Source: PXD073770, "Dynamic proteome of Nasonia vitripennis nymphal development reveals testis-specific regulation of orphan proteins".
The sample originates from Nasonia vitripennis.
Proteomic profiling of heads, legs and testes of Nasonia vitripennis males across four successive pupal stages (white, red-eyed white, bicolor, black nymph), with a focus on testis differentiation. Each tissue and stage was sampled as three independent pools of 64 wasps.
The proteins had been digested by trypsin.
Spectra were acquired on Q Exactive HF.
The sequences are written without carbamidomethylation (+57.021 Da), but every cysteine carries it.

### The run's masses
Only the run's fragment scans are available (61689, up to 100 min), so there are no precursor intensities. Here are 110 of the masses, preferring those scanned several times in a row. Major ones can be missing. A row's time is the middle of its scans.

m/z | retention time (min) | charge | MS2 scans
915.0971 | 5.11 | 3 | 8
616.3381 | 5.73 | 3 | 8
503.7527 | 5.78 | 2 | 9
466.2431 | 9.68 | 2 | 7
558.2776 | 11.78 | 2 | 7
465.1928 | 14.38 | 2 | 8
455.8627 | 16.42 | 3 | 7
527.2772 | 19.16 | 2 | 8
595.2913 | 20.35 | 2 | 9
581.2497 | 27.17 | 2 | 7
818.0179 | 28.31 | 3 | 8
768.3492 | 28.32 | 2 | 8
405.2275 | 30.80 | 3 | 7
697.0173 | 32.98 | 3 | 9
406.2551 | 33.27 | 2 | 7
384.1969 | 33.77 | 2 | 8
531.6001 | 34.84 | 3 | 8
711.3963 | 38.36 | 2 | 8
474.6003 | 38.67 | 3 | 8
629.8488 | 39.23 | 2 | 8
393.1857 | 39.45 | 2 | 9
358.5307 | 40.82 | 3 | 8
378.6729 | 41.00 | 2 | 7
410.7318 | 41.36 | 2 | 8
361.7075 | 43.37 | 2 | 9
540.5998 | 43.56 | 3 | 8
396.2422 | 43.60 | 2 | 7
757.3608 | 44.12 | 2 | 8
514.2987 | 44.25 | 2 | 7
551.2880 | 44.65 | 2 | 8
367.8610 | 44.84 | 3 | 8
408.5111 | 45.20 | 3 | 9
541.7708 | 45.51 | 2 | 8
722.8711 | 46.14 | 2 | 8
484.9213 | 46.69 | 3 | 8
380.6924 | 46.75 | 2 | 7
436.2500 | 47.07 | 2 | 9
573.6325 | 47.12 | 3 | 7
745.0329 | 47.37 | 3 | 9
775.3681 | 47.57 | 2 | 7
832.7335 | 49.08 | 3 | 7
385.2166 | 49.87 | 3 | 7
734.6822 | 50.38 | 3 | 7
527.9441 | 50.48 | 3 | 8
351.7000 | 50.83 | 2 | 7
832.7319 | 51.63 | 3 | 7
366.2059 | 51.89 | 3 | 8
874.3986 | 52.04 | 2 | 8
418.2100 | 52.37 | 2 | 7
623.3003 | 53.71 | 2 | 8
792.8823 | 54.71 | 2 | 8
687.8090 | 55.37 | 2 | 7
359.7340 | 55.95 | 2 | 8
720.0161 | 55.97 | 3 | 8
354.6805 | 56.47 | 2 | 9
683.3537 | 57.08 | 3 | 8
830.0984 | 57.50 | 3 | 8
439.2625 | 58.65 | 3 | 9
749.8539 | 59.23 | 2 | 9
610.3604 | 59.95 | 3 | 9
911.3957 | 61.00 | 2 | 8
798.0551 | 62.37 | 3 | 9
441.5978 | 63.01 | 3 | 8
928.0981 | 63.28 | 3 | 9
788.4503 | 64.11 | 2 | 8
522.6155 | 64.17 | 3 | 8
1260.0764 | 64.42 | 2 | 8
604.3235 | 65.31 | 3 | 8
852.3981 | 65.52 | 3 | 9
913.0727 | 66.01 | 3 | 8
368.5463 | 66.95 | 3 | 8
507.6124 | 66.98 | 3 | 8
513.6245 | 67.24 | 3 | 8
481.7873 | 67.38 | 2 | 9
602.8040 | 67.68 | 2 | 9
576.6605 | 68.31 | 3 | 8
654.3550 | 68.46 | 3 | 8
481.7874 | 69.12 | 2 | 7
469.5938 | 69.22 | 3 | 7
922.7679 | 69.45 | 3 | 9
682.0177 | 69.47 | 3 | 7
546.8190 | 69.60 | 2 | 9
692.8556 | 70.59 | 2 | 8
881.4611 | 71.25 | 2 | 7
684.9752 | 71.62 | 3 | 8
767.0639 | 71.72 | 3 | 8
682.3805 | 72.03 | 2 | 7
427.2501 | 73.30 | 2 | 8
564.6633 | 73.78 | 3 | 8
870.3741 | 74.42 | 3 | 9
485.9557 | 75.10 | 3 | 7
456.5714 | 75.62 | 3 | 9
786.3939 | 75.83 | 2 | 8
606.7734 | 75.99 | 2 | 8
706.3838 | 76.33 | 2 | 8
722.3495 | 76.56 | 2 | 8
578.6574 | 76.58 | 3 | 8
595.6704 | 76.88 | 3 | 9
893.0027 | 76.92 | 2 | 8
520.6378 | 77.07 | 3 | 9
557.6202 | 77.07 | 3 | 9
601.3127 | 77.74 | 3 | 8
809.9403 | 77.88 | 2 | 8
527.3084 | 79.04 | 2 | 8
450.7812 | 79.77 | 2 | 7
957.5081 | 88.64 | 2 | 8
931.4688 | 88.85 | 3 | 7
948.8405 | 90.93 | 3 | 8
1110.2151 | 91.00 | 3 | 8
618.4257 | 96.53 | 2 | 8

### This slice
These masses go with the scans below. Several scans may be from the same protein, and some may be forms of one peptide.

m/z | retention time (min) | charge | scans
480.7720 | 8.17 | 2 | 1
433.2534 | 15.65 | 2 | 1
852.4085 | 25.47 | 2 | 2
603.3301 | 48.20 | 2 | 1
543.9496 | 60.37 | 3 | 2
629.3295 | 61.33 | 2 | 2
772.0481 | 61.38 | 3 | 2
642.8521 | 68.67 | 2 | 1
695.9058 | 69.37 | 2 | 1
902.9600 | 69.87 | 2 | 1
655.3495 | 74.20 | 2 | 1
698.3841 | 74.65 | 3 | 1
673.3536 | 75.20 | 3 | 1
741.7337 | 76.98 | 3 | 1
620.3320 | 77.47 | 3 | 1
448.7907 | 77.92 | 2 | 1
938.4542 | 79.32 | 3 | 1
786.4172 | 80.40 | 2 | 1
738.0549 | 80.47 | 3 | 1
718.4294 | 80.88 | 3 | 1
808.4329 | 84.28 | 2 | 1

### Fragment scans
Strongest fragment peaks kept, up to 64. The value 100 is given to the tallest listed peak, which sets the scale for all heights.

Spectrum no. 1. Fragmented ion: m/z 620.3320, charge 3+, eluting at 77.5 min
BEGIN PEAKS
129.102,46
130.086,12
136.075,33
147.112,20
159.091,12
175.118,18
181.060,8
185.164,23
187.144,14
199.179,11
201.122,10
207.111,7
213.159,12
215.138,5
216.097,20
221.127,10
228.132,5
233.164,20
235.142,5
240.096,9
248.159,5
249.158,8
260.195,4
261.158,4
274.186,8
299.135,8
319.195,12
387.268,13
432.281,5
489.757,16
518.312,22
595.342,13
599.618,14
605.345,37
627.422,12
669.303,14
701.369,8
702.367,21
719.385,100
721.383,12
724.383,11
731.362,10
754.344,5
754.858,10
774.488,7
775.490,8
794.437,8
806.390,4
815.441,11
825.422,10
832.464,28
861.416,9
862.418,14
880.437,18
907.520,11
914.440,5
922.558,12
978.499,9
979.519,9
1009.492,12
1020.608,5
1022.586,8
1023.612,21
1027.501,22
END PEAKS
Explained peaks: 175.118 (y1), 274.186 (y2), 387.268 (y3), 518.312 (y4), 605.345 (y5), 719.385 (y6), 832.464 (y7), 880.437 (b8), 1027.501 (b9), 701.369 (y6-H2O), 702.367 (y6-NH3), 815.441 (y7-NH3), 228.132 (b4-NH3++), 862.418 (b8-H2O), 1009.492 (b9-H2O)
ID: IKTEFSSSFINSMLVR, probability 98%
Source protein: Vitellogenin domain-containing protein (A0A7M7G105)

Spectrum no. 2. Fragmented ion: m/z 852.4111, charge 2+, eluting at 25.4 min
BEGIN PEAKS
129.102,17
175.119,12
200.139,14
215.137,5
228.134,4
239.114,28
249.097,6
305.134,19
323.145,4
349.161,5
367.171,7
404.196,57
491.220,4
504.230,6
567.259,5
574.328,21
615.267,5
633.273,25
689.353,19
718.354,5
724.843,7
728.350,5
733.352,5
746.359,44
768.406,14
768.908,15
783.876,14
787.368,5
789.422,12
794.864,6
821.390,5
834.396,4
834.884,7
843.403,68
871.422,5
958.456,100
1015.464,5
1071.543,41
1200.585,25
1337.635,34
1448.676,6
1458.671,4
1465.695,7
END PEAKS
Explained peaks: 175.119 (y1), 574.328 (y5), 689.353 (y6), 958.456 (y9), 1071.543 (y10), 1200.585 (y11), 1337.635 (y12), 1465.695 (y13), 733.352 (y13++), 783.876 (y14++), 239.114 (b2), 367.171 (b3), 504.230 (b4), 633.273 (b5), 746.359 (b6), 843.403 (b7), 1015.464 (b9), 1448.676 (y13-NH3), 724.843 (y13-NH3++), 349.161 (b3-H2O), 615.267 (b5-H2O), 728.350 (b6-H2O), 215.137 (internal LT)
ID: HTQHELPGDDLTQGR, probability 99%
Source protein: Vitellogenin domain-containing protein (A0A7M7G105)

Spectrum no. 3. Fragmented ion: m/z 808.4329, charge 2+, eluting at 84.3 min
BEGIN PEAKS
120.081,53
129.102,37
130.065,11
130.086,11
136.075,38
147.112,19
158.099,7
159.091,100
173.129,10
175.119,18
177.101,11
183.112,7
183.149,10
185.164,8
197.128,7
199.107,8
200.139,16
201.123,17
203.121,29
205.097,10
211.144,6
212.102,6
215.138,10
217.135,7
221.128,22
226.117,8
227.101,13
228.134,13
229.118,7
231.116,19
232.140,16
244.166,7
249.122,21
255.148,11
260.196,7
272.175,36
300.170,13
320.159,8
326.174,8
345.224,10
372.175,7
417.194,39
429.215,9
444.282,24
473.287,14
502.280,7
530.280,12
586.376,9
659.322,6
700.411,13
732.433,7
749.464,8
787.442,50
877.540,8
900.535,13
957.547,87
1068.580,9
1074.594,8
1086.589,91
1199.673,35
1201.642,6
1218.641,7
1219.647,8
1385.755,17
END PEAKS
Explained peaks: 175.119 (y1), 232.140 (y2), 345.224 (y3), 473.287 (y4), 700.411 (y6), 787.442 (y7), 957.547 (y9), 1086.589 (y10), 1199.673 (y11), 1385.755 (y12), 231.116 (b2), 417.194 (b3), 530.280 (b4), 659.322 (b5), 1068.580 (y10-H2O), 203.121 (a2), 173.129 (internal LS-CO), 183.112 (internal LS-H2O), 200.139 (internal NI-CO), 201.123 (internal LS), 228.134 (internal NI), 272.175 (internal WL-CO), 300.170 (internal WL), 429.215 (internal WLE), 159.091 (imm. W)
ID: MVWLEGLSNIQLGR, probability 99%
Source protein: Vitellogenin domain-containing protein (A0A7M7G105)

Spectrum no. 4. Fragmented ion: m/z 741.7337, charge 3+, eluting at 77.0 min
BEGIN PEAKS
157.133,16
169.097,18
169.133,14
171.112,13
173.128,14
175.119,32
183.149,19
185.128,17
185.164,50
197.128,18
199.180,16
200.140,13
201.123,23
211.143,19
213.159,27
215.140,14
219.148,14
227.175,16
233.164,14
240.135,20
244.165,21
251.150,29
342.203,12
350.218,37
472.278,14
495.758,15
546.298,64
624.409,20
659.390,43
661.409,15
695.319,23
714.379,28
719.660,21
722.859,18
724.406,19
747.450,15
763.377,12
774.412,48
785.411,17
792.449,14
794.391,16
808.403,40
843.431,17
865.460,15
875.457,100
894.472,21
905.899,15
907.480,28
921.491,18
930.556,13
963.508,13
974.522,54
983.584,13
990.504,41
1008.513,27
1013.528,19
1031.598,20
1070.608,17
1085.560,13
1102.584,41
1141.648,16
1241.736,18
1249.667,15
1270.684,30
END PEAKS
Explained peaks: 175.119 (y1), 546.298 (y5), 659.390 (y6), 774.412 (y7), 875.457 (y8), 974.522 (y9), 1102.584 (y10), 251.150 (b2), 350.218 (b3), 661.409 (b6), 792.449 (b7), 921.491 (b8), 1008.513 (b9), 1249.667 (b11), 1085.560 (y10-NH3), 990.504 (b9-H2O), 495.758 (b9-H2O++), 169.133 (internal VP-CO), 171.112 (internal LG), 173.128 (internal SI-CO), 183.149 (internal PL-CO), 197.128 (internal VP), 201.123 (internal SI), 211.143 (internal PL), 215.140 (internal LT)
ID: IHVPLTMESIQVTDLGTNVR, probability 99%
Source protein: Vitellogenin domain-containing protein (A0A7M7G105)
Probably co-isolated: IVEASGDLIIDIPK (2+), giving 213.159 (b2), 244.165 (y2), 342.203 (b3), 472.278 (y4), 1070.608 (y10), 1141.648 (y11), 1270.684 (y12)

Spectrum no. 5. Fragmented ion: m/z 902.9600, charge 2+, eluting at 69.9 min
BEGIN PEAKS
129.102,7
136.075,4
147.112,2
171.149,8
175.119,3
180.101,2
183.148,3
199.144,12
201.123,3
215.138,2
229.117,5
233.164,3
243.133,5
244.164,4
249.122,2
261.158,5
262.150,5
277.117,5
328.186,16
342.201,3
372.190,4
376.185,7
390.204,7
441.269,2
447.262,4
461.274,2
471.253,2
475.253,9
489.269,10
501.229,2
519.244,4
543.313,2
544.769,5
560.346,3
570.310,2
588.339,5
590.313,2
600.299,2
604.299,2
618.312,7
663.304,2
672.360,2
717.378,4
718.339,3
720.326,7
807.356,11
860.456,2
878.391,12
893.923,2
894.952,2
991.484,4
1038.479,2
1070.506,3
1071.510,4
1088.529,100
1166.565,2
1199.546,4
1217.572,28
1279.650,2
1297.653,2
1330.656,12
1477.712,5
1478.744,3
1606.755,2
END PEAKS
Explained peaks: 175.119 (y1), 262.150 (y2), 663.304 (y6), 720.326 (y7), 807.356 (y8), 878.391 (y9), 991.484 (y10), 1088.529 (y11), 544.769 (y11++), 1217.572 (y12), 1330.656 (y13), 1477.712 (y14), 1606.755 (y15), 199.144 (b2), 328.186 (b3), 475.253 (b4), 588.339 (b5), 717.378 (b6), 1071.510 (y11-NH3), 171.149 (a2), 447.262 (a4), 560.346 (a5), 201.123 (internal VE-CO), 215.138 (internal LE-CO), 229.117 (internal VE), 233.164 (internal FL-CO), 243.133 (internal LE), 249.122 (internal EF-CO), 261.158 (internal FL), 277.117 (internal EF), 372.190 (internal EFL-H2O), 376.185 (internal VEF), 390.204 (internal EFL), 489.269 (internal VEFL), 519.244 (internal EFLE)
ID: VVEFLEPIASGNSAESR, probability 99%
Source protein: Vitellogenin domain-containing protein (A0A7M7G105)

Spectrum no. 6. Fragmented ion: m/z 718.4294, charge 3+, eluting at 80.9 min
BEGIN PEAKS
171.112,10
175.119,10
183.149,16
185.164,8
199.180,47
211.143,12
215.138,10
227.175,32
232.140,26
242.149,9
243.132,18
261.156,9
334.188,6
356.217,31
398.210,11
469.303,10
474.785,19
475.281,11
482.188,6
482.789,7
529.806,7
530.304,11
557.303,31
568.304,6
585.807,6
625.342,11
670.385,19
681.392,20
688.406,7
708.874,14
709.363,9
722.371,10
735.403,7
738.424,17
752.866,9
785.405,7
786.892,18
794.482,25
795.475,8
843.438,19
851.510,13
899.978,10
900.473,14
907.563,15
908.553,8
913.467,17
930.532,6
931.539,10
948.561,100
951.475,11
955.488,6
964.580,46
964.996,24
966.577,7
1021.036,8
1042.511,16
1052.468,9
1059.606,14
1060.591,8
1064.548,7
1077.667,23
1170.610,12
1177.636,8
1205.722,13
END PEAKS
Explained peaks: 261.156 (y2), 398.210 (y3), 625.342 (y5), 738.424 (y6), 851.510 (y7), 948.561 (y8), 474.785 (y8++), 568.304 (b5), 681.392 (b6), 794.482 (b7), 907.563 (b8), 964.580 (b9), 482.789 (b9++), 1077.667 (b10), 1205.722 (b11), 931.539 (y8-NH3), 1059.606 (y9-NH3), 530.304 (y9-NH3++)
ID: KPDVQLLLGLQPLLNLHNK, probability 99%
Source protein: Vitellogenin domain-containing protein (A0A7M7G105)
Probably co-isolated: ILELIESSVKEGADLPLDGR (3+), giving 175.119 (y1), 227.175 (b2), 232.140 (y2), 356.217 (b3), 469.303 (b4), 557.303 (y5), 670.385 (y6), 913.467 (y9), 1042.511 (y10), 1170.610 (y11)

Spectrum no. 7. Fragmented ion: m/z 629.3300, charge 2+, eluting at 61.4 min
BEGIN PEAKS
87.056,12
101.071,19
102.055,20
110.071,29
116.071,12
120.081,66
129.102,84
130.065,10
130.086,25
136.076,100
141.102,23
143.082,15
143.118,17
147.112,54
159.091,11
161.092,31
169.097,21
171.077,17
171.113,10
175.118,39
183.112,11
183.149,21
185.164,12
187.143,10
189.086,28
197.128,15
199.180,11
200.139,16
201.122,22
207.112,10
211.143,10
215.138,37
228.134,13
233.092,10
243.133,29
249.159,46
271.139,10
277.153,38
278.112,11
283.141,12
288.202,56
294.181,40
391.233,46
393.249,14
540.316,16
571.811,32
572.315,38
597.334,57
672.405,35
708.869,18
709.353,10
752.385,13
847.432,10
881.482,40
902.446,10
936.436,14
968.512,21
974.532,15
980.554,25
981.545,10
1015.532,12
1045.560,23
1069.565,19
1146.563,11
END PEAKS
Explained peaks: 147.112 (y1), 294.181 (y2), 393.249 (y3), 540.316 (y4), 881.482 (y7), 968.512 (y8), 1069.565 (y9), 189.086 (b2), 129.102 (y1-H2O), 130.086 (y1-NH3), 277.153 (y2-NH3), 171.077 (b2-H2O), 161.092 (a2), 87.056 (imm. N), 120.081 (imm. F)
ID: TSTSNNIFVFK, probability 99%
Source protein: Vitellogenin domain-containing protein (A0A7M7G105)

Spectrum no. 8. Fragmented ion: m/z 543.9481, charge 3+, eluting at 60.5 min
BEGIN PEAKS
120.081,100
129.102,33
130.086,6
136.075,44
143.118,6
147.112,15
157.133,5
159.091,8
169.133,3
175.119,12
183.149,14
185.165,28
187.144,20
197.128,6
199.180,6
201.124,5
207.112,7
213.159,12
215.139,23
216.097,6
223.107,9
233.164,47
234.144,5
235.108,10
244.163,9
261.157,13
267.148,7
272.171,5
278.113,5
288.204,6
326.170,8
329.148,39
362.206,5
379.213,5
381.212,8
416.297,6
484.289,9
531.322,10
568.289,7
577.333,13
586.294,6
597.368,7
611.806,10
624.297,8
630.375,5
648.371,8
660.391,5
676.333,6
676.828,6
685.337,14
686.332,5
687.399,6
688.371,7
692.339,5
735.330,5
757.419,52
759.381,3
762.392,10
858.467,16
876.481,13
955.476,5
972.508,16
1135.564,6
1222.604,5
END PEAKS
Explained peaks: 175.119 (y1), 288.204 (y2), 416.297 (y3), 531.322 (y4), 757.419 (y6), 379.213 (y6++), 858.467 (y7), 972.508 (y8), 1135.564 (y9), 568.289 (y9++), 1222.604 (y10), 611.806 (y10++), 685.337 (y11++), 261.157 (b2), 955.476 (y8-NH3), 676.333 (y11-H2O++), 676.828 (y11-NH3++), 233.164 (a2), 207.112 (internal FS-CO), 216.097 (internal NT), 235.108 (internal FS), 278.113 (internal YN), 120.081 (imm. F), 136.075 (imm. Y)
ID: LFFSYNTPEDKLR, probability 99%
Source protein: Vitellogenin domain-containing protein (A0A7M7G105)

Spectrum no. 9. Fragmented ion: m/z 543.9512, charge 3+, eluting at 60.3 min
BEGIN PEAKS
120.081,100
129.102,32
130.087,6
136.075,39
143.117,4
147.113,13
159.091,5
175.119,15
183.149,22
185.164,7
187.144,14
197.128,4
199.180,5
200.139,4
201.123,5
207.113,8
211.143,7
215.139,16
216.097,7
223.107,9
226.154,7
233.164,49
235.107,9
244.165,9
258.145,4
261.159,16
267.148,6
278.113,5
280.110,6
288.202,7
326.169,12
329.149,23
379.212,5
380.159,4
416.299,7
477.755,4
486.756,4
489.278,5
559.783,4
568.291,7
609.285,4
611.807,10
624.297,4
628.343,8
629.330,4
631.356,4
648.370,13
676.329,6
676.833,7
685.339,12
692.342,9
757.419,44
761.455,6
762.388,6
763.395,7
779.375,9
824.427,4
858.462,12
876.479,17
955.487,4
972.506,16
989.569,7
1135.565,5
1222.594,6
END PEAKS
The same precursor as scan 8 and at about the same time. The peaks in common include scan 8's y6++, y7, y8, y9, y9++, y10, y10++ and y11++.
Explained peaks: 175.119 (y1), 288.202 (y2), 416.299 (y3), 757.419 (y6), 379.212 (y6++), 858.462 (y7), 972.506 (y8), 486.756 (y8++), 1135.565 (y9), 568.291 (y9++), 1222.594 (y10), 611.807 (y10++), 685.339 (y11++), 261.159 (b2), 200.139 (y3-NH3++), 955.487 (y8-NH3), 477.755 (y8-H2O++), 559.783 (y9-NH3++), 676.329 (y11-H2O++), 676.833 (y11-NH3++), 233.164 (a2), 207.113 (internal FS-CO), 216.097 (internal NT), 235.107 (internal FS), 278.113 (internal YN), 120.081 (imm. F), 136.075 (imm. Y)
ID: LFFSYNTPEDKLR, probability 90%
Source protein: Vitellogenin domain-containing protein (A0A7M7G105)

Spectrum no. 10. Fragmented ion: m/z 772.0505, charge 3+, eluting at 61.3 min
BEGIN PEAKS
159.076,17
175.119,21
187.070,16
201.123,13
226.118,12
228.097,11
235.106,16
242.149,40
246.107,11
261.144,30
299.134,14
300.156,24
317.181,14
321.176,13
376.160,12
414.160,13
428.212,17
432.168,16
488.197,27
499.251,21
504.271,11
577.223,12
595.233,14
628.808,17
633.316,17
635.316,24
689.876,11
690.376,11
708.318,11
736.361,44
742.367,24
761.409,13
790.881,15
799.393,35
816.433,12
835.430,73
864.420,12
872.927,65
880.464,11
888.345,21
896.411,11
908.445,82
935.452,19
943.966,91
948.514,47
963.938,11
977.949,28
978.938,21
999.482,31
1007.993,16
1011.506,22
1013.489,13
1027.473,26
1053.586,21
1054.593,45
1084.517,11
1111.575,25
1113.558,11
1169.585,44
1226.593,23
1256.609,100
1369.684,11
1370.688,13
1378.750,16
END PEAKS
Explained peaks: 175.119 (y1), 504.271 (y4), 633.316 (y5), 761.409 (y6), 1011.506 (y8), 1169.585 (y10), 1256.609 (y11), 628.808 (y11++), 1369.684 (y12), 742.367 (y13++), 799.393 (y14++), 872.927 (y15++), 908.445 (y16++), 943.966 (y17++), 1007.993 (y18++), 187.070 (b2), 300.156 (b3), 428.212 (b4), 499.251 (b5), 790.881 (y14-NH3++), 864.420 (y15-NH3++), 935.452 (y17-NH3++), 999.482 (y18-NH3++), 159.076 (a2), 201.123 (internal IS), 242.149 (internal LQ), 376.160 (internal FNN), 1370.688 (y12 iso1)
ID: ADLQAAFNNISGTSYKEETVR, probability 99%
Source protein: Vitellogenin domain-containing protein (A0A7M7G105)
Probably co-isolated: TGSADYIVTGAWSSK (2+), giving 246.107 (b3), 321.176 (y3), 595.233 (b6), 635.316 (y6), 708.318 (b7), 736.361 (y7), 835.430 (y8), 948.514 (y9), 1111.575 (y10)

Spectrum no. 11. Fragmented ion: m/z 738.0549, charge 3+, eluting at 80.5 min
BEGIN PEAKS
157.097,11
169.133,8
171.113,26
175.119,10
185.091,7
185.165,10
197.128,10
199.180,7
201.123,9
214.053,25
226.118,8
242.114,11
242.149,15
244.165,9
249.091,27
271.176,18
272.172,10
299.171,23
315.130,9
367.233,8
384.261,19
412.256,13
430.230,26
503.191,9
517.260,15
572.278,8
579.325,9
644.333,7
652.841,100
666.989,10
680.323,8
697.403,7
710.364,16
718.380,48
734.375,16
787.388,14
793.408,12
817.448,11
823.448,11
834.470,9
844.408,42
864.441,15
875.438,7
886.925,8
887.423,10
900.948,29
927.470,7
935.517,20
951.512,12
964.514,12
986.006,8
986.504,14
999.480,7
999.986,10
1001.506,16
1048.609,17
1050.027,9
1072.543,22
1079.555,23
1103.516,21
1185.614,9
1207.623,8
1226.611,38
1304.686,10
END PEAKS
Explained peaks: 430.230 (y4), 517.260 (y5), 680.323 (y6), 793.408 (y7), 864.441 (y8), 1001.506 (y9), 1072.543 (y10), 1185.614 (y11), 787.388 (y14++), 844.408 (y15++), 900.948 (y16++), 986.006 (y18++), 1050.027 (y20++), 171.113 (b2), 242.149 (b3), 299.171 (b4), 412.256 (b5), 710.364 (b14++), 271.176 (a4), 384.261 (a5), 242.114 (internal SPG), 503.191 (internal INCD), 986.504 (y18++ iso1)
ID: LGAGLINCDLIAHALYSPGEK, probability 99%
Source protein: Bifunctional coenzyme A synthase (A0A7M7HDD9)
Probably co-isolated: TM(+15.99)FDFVPTEMIK (2+), giving 249.091 (b2), 718.380 (y6), 817.448 (y7), 964.514 (y8), 1226.611 (y10)

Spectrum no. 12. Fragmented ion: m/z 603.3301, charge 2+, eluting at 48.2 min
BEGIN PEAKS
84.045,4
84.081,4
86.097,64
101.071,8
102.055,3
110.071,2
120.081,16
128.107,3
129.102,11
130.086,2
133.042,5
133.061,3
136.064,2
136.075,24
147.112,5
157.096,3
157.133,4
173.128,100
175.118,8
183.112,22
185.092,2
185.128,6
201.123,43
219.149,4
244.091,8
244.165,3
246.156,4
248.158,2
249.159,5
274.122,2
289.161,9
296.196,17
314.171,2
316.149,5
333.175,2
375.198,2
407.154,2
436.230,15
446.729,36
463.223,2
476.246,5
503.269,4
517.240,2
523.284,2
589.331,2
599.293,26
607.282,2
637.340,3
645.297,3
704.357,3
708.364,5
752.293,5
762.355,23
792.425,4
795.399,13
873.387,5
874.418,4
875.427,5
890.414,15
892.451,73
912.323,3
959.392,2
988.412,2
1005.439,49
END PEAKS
Explained peaks: 147.112 (y1), 248.158 (y2), 523.284 (y4), 708.364 (y6), 795.399 (y7), 892.451 (y8), 446.729 (y8++), 503.269 (y9++), 201.123 (b2), 129.102 (y1-H2O), 130.086 (y1-NH3), 875.427 (y8-NH3), 183.112 (b2-H2O), 296.196 (b3-H2O), 173.128 (a2), 157.096 (internal PS-CO), 185.092 (internal PS), 517.240 (internal PSANF), 645.297 (internal PSANFQ), 84.045 (imm. Q-NH3), 84.081 (imm. K-NH3), 86.097 (imm. L/I), 101.071 (imm. Q), 120.081 (imm. F)
ID: VTIPSANFQTK, probability 99%
Source protein: Vitellogenin domain-containing protein (A0A7M7G105)
Probably co-isolated: TVDQYYFGGR (2+), giving 175.118 (y1), 289.161 (y3), 316.149 (b3), 436.230 (y4), 599.293 (y5), 762.355 (y6), 890.414 (y7), 1005.439 (y8)

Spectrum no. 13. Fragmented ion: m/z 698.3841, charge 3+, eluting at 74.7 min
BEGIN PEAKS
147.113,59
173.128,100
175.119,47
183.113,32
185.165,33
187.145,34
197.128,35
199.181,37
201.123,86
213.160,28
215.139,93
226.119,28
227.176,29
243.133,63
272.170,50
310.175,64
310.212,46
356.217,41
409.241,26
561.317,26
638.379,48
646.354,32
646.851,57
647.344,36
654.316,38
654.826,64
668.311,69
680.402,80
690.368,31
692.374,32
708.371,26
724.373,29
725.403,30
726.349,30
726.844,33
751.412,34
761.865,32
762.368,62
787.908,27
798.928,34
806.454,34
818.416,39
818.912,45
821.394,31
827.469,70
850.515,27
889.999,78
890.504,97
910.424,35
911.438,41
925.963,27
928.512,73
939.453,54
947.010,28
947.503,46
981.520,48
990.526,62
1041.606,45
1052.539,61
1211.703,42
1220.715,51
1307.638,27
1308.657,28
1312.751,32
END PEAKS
Explained peaks: 147.113 (y1), 310.175 (y2), 409.241 (y3), 680.402 (y6), 827.469 (y7), 928.512 (y8), 1041.606 (y9), 1211.703 (y11), 1312.751 (y12), 725.403 (y13++), 947.010 (y17++), 990.526 (y18++), 201.123 (b2), 939.453 (b9), 1052.539 (b10), 981.520 (y18-H2O++), 183.113 (b2-H2O), 173.128 (a2), 692.374 (precursor-H2O+++)
ID: ISSEVQHTGILTFGTLVYK, probability 99%
Source protein: Vitellogenin domain-containing protein (A0A7M7G105)

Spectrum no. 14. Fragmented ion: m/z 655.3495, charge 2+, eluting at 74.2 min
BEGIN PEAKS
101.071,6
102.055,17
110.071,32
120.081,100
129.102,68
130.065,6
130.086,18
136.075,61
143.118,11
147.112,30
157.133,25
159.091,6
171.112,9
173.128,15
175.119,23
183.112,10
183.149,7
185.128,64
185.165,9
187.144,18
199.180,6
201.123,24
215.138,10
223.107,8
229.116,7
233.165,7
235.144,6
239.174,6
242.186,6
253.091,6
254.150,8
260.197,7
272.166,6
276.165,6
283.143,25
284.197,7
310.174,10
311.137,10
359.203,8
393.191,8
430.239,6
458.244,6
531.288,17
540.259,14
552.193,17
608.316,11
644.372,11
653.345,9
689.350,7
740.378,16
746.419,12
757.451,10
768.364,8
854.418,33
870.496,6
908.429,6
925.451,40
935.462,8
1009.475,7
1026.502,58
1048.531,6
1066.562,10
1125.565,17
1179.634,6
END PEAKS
Explained peaks: 175.119 (y1), 393.191 (y3), 540.259 (y4), 653.345 (y5), 740.378 (y6), 854.418 (y7), 925.451 (y8), 1026.502 (y9), 1125.565 (y10), 185.128 (b2), 284.197 (b3), 908.429 (y8-NH3), 1009.475 (y9-NH3), 157.133 (a2), 143.118 (internal AV-CO), 171.112 (internal AV), 173.128 (internal VT-CO), 183.112 (internal VT-H2O), 201.123 (internal VT), 120.081 (imm. F)
ID: LAVTANSLFSMR, probability 99%
Source protein: Vitellogenin domain-containing protein (A0A7M7G105)

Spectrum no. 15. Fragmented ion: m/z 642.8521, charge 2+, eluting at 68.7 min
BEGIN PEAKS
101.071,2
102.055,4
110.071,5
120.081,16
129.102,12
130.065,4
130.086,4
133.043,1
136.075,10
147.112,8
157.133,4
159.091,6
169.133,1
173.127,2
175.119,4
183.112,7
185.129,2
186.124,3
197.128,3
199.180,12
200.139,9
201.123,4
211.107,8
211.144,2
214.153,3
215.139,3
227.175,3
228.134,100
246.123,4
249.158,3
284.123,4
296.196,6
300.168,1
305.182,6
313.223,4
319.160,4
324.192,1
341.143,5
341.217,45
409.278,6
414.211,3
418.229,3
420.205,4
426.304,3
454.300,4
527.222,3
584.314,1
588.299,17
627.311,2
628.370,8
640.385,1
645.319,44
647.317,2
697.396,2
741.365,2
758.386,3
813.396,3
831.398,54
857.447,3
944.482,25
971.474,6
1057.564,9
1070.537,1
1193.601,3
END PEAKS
Explained peaks: 147.112 (y1), 305.182 (y3), 420.205 (y4), 588.299 (y6), 645.319 (y7), 831.398 (y8), 944.482 (y9), 1057.564 (y10), 228.134 (b2), 341.217 (b3), 454.300 (b4), 640.385 (b5), 697.396 (b6), 129.102 (y1-H2O), 130.086 (y1-NH3), 201.123 (y2-NH3), 627.311 (y7-H2O), 813.396 (y8-H2O), 211.107 (b2-NH3), 324.192 (b3-NH3), 200.139 (a2), 313.223 (a3), 426.304 (a4), 199.180 (internal II-CO), 227.175 (internal II), 284.123 (internal PAD), 300.168 (internal IW), 341.143 (internal GPAD), 159.091 (imm. W)
ID: LNIIWGPADSAK, probability 99%
Source protein: Vitellogenin domain-containing protein (A0A7M7G105)

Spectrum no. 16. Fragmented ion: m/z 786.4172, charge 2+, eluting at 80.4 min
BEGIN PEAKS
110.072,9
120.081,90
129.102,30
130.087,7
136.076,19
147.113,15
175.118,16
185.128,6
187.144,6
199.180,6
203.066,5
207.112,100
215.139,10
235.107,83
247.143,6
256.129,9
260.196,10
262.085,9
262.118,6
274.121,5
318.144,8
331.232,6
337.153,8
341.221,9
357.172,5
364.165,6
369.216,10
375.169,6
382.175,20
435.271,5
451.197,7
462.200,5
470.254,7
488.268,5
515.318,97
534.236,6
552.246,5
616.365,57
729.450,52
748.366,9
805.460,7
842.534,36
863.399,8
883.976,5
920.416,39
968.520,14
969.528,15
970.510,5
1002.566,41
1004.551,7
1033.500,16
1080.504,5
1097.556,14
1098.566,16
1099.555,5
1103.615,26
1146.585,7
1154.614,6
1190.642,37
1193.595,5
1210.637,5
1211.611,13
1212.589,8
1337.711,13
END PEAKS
Explained peaks: 147.113 (y1), 260.196 (y2), 331.232 (y3), 515.318 (y5), 616.365 (y6), 729.450 (y7), 842.534 (y8), 1002.566 (y9), 1103.615 (y10), 1190.642 (y11), 1337.711 (y12), 235.107 (b2), 382.175 (b3), 129.102 (y1-H2O), 130.087 (y1-NH3), 364.165 (b3-H2O), 451.197 (b4-H2O), 552.246 (b5-H2O), 207.112 (a2), 185.128 (internal AI), 187.144 (internal LT-CO), 215.139 (internal LT), 256.129 (internal PSA), 262.085 (internal TC), 274.121 (internal CI), 375.169 (internal TCI), 462.200 (internal STCI), 120.081 (imm. F)
ID: SFFSTCILTPSAIK, probability 90%
Source protein: Vitellogenin domain-containing protein (A0A7M7G105)

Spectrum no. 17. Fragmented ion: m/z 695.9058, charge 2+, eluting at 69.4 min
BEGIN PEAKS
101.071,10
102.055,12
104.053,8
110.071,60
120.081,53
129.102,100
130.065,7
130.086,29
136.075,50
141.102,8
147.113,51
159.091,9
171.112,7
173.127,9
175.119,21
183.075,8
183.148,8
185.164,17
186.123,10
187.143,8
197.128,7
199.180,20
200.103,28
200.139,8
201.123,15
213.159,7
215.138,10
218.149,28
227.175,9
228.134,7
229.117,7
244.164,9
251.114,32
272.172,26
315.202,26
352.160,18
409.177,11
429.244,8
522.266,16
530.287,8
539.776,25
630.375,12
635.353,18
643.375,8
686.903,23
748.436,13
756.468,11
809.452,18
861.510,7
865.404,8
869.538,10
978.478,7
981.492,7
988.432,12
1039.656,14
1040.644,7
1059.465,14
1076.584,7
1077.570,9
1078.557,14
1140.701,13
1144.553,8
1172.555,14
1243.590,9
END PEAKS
Explained peaks: 147.113 (y1), 218.149 (y2), 315.202 (y3), 429.244 (y4), 530.287 (y5), 643.375 (y6), 756.468 (y7), 869.538 (y8), 1039.656 (y10), 1140.701 (y11), 251.114 (b2), 352.160 (b3), 409.177 (b4), 522.266 (b5), 635.353 (b6), 748.436 (b7), 861.510 (b8), 129.102 (y1-H2O), 130.086 (y1-NH3), 200.139 (y2-H2O), 201.123 (y2-NH3), 630.375 (y12-H2O++), 686.903 (precursor-H2O++), 171.112 (internal GL), 187.143 (internal LT-CO), 197.128 (internal LT-H2O), 199.180 (internal LL-CO), 215.138 (internal LT), 227.175 (internal LL), 110.071 (imm. H)
ID: (+42.01)-AHTGLLILTNPAK, probability 99%
Source protein: Bifunctional coenzyme A synthase (A0A7M7HDD9)

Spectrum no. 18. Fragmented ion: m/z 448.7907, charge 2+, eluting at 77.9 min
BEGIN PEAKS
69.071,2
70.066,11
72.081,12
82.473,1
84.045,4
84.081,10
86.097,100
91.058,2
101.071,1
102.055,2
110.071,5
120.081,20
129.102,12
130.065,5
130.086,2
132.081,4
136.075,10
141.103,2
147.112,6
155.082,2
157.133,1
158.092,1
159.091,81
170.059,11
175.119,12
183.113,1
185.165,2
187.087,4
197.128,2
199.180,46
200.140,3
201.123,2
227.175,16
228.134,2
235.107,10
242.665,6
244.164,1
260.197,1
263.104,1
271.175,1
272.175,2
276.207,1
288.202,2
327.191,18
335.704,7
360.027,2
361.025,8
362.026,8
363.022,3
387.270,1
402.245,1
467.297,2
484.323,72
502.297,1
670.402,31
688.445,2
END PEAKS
Explained peaks: 175.119 (y1), 288.202 (y2), 387.270 (y3), 484.323 (y4), 242.665 (y4++), 670.402 (y5), 335.704 (y5++), 227.175 (b2), 158.092 (y1-NH3), 271.175 (y2-NH3), 467.297 (y4-NH3), 327.191 (y5-NH3++), 199.180 (a2), 197.128 (internal PV), 70.066 (imm. P), 72.081 (imm. V), 86.097 (imm. L/I), 159.091 (imm. W)
ID: LLWPVIR, probability 99%
Source protein: Bifunctional coenzyme A synthase (A0A7M7HDD9)

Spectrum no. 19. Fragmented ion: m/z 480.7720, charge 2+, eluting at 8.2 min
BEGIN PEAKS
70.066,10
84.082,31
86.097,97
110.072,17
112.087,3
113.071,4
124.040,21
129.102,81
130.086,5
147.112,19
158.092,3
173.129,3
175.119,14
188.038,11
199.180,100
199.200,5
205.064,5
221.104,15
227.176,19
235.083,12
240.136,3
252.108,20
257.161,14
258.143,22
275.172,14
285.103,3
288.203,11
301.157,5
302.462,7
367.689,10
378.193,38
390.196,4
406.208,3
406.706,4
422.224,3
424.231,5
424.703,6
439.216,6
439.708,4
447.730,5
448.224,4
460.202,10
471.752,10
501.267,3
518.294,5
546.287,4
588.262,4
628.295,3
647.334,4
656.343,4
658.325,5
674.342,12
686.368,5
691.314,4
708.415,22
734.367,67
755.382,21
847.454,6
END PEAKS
Explained peaks: 147.112 (y1), 275.172 (y2), 390.196 (y3), 518.294 (y4), 647.334 (y5), 734.367 (y6), 367.689 (y6++), 847.454 (y7), 424.231 (y7++), 227.176 (b2), 686.368 (b6), 129.102 (y1-H2O), 130.086 (y1-NH3), 257.161 (y2-H2O), 258.143 (y2-NH3), 501.267 (y4-NH3), 199.180 (a2), 460.202 (internal SEKD), 84.082 (imm. K-NH3), 86.097 (imm. L/I)
ID: LISEKDQK, probability 99%
Source protein: Vitellogenin domain-containing protein (A0A7M7G105)

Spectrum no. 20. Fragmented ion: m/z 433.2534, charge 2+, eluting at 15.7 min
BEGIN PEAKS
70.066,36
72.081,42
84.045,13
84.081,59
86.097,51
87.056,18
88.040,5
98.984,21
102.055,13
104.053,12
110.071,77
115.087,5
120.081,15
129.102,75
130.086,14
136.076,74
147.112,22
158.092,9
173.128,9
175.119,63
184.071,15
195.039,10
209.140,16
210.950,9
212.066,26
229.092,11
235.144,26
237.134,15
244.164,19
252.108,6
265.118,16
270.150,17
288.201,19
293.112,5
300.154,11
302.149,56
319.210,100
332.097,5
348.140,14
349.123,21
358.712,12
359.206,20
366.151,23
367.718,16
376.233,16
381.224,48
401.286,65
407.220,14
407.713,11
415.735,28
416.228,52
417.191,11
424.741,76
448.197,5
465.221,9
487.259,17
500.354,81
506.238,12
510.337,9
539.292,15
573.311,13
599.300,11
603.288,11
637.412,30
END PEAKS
Explained peaks: 175.119 (y1), 288.201 (y2), 401.286 (y3), 500.354 (y4), 637.412 (y5), 319.210 (y5++), 376.233 (y6++), 229.092 (b2), 366.151 (b3), 465.221 (b4), 158.092 (y1-NH3), 367.718 (y6-NH3++), 212.066 (b2-NH3), 348.140 (b3-H2O), 349.123 (b3-NH3), 448.197 (b4-NH3), 87.056 (a1), 424.741 (precursor-NH3++), 209.140 (internal HV-CO), 237.134 (internal HV), 252.108 (internal NH), 72.081 (imm. V), 86.097 (imm. L/I), 110.071 (imm. H)
ID: NNHVILR, probability 99%
Source protein: Vitellogenin domain-containing protein (A0A7M7G105)

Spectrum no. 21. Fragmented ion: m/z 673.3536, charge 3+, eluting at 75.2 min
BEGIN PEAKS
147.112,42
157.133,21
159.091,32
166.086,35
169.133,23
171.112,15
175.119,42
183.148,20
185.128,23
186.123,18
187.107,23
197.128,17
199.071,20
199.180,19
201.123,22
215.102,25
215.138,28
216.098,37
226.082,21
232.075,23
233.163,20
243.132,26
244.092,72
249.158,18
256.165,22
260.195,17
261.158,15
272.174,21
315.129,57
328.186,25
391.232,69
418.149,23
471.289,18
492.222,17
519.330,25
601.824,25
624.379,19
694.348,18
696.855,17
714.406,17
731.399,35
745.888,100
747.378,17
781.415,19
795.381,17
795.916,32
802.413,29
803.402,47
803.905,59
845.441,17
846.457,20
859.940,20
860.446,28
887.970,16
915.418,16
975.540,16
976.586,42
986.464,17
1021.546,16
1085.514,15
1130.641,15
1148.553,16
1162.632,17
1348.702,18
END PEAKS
Explained peaks: 147.112 (y1), 391.232 (y3), 519.330 (y4), 1162.632 (y10), 1348.702 (y12), 731.399 (y13++), 795.916 (y14++), 887.970 (y16++), 244.092 (b2), 315.129 (b3), 226.082 (b2-H2O), 216.098 (a2)
ID: NEAIELGESTNDLLKPFK, probability 99%
Source protein: Vitellogenin domain-containing protein (A0A7M7G105)

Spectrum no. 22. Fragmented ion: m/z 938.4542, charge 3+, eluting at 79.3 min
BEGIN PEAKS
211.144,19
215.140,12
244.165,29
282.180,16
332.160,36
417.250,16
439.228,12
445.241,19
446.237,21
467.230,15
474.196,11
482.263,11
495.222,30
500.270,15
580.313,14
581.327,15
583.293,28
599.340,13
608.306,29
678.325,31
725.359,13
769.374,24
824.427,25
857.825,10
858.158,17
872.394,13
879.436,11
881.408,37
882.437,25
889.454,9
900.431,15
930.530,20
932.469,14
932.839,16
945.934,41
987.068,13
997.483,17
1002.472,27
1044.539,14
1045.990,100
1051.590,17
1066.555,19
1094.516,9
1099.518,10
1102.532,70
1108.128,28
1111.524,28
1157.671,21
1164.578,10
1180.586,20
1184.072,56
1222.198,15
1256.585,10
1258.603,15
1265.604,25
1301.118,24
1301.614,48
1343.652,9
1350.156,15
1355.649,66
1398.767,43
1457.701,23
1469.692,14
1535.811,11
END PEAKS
Explained peaks: 446.237 (y4), 583.293 (y5), 769.374 (y6), 997.483 (y8), 1111.524 (y9), 1258.603 (y10), 1355.649 (y11), 678.325 (y11++), 1469.692 (y12), 439.228 (b4), 725.359 (b7), 824.427 (b8), 1066.555 (b10), 1180.586 (b11), 1343.652 (b12), 1457.701 (b13), 1184.072 (b20++), 1094.516 (y9-NH3), 1099.518 (y18-H2O++), 474.196 (internal PFND)
ID: TSIHGTQVLENYNPFNDLWHAAER with an M+1 precursor, probability 98%
Source protein: Vitellogenin domain-containing protein (A0A7M7G105)

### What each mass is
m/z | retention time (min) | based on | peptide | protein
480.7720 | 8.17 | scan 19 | LISEKDQK | Vitellogenin domain-containing protein (A0A7M7G105)
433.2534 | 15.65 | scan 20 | NNHVILR | Vitellogenin domain-containing protein (A0A7M7G105)
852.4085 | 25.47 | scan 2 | HTQHELPGDDLTQGR | Vitellogenin domain-containing protein (A0A7M7G105)
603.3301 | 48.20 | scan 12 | VTIPSANFQTK | Vitellogenin domain-containing protein (A0A7M7G105)
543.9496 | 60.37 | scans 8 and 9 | LFFSYNTPEDKLR | Vitellogenin domain-containing protein (A0A7M7G105)
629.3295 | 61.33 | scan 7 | TSTSNNIFVFK | Vitellogenin domain-containing protein (A0A7M7G105)
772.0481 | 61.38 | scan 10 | ADLQAAFNNISGTSYKEETVR | Vitellogenin domain-containing protein (A0A7M7G105)
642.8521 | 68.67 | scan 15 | LNIIWGPADSAK | Vitellogenin domain-containing protein (A0A7M7G105)
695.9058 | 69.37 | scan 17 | (+42.01)-AHTGLLILTNPAK | Bifunctional coenzyme A synthase (A0A7M7HDD9)
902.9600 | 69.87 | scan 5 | VVEFLEPIASGNSAESR | Vitellogenin domain-containing protein (A0A7M7G105)
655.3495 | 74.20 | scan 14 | LAVTANSLFSMR | Vitellogenin domain-containing protein (A0A7M7G105)
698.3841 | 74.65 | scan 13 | ISSEVQHTGILTFGTLVYK | Vitellogenin domain-containing protein (A0A7M7G105)
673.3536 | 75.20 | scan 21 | NEAIELGESTNDLLKPFK | Vitellogenin domain-containing protein (A0A7M7G105)
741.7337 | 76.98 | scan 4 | IHVPLTMESIQVTDLGTNVR | Vitellogenin domain-containing protein (A0A7M7G105)
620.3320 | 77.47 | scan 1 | IKTEFSSSFINSMLVR | Vitellogenin domain-containing protein (A0A7M7G105)
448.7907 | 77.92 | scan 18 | LLWPVIR | Bifunctional coenzyme A synthase (A0A7M7HDD9)
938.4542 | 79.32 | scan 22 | TSIHGTQVLENYNPFNDLWHAAER with an M+1 precursor | Vitellogenin domain-containing protein (A0A7M7G105)
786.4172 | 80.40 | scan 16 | SFFSTCILTPSAIK | Vitellogenin domain-containing protein (A0A7M7G105)
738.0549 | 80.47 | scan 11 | LGAGLINCDLIAHALYSPGEK | Bifunctional coenzyme A synthase (A0A7M7HDD9)
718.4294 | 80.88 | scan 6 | KPDVQLLLGLQPLLNLHNK | Vitellogenin domain-containing protein (A0A7M7G105)
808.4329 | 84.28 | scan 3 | MVWLEGLSNIQLGR | Vitellogenin domain-containing protein (A0A7M7G105)

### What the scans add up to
- Scans 1, 2, 3, 4, 5, 6, 7, 8, 9, 10, 12, 13, 14, 15, 16, 19, 20, 21 and 22: 18 peptides of Vitellogenin domain-containing protein (A0A7M7G105). These scans cover residues 108-125, 280-313, 366-386, 432-469, 501-531, 792-823, 834-864, 884-896, 938-948, 1118-1129, 1255-1270 and 1284-1297 of its 1436 residues.
- Scans 11, 17 and 18: 3 peptides of Bifunctional coenzyme A synthase (A0A7M7HDD9). These scans cover residues 2-14, 344-364 and 406-412 of its 525 residues.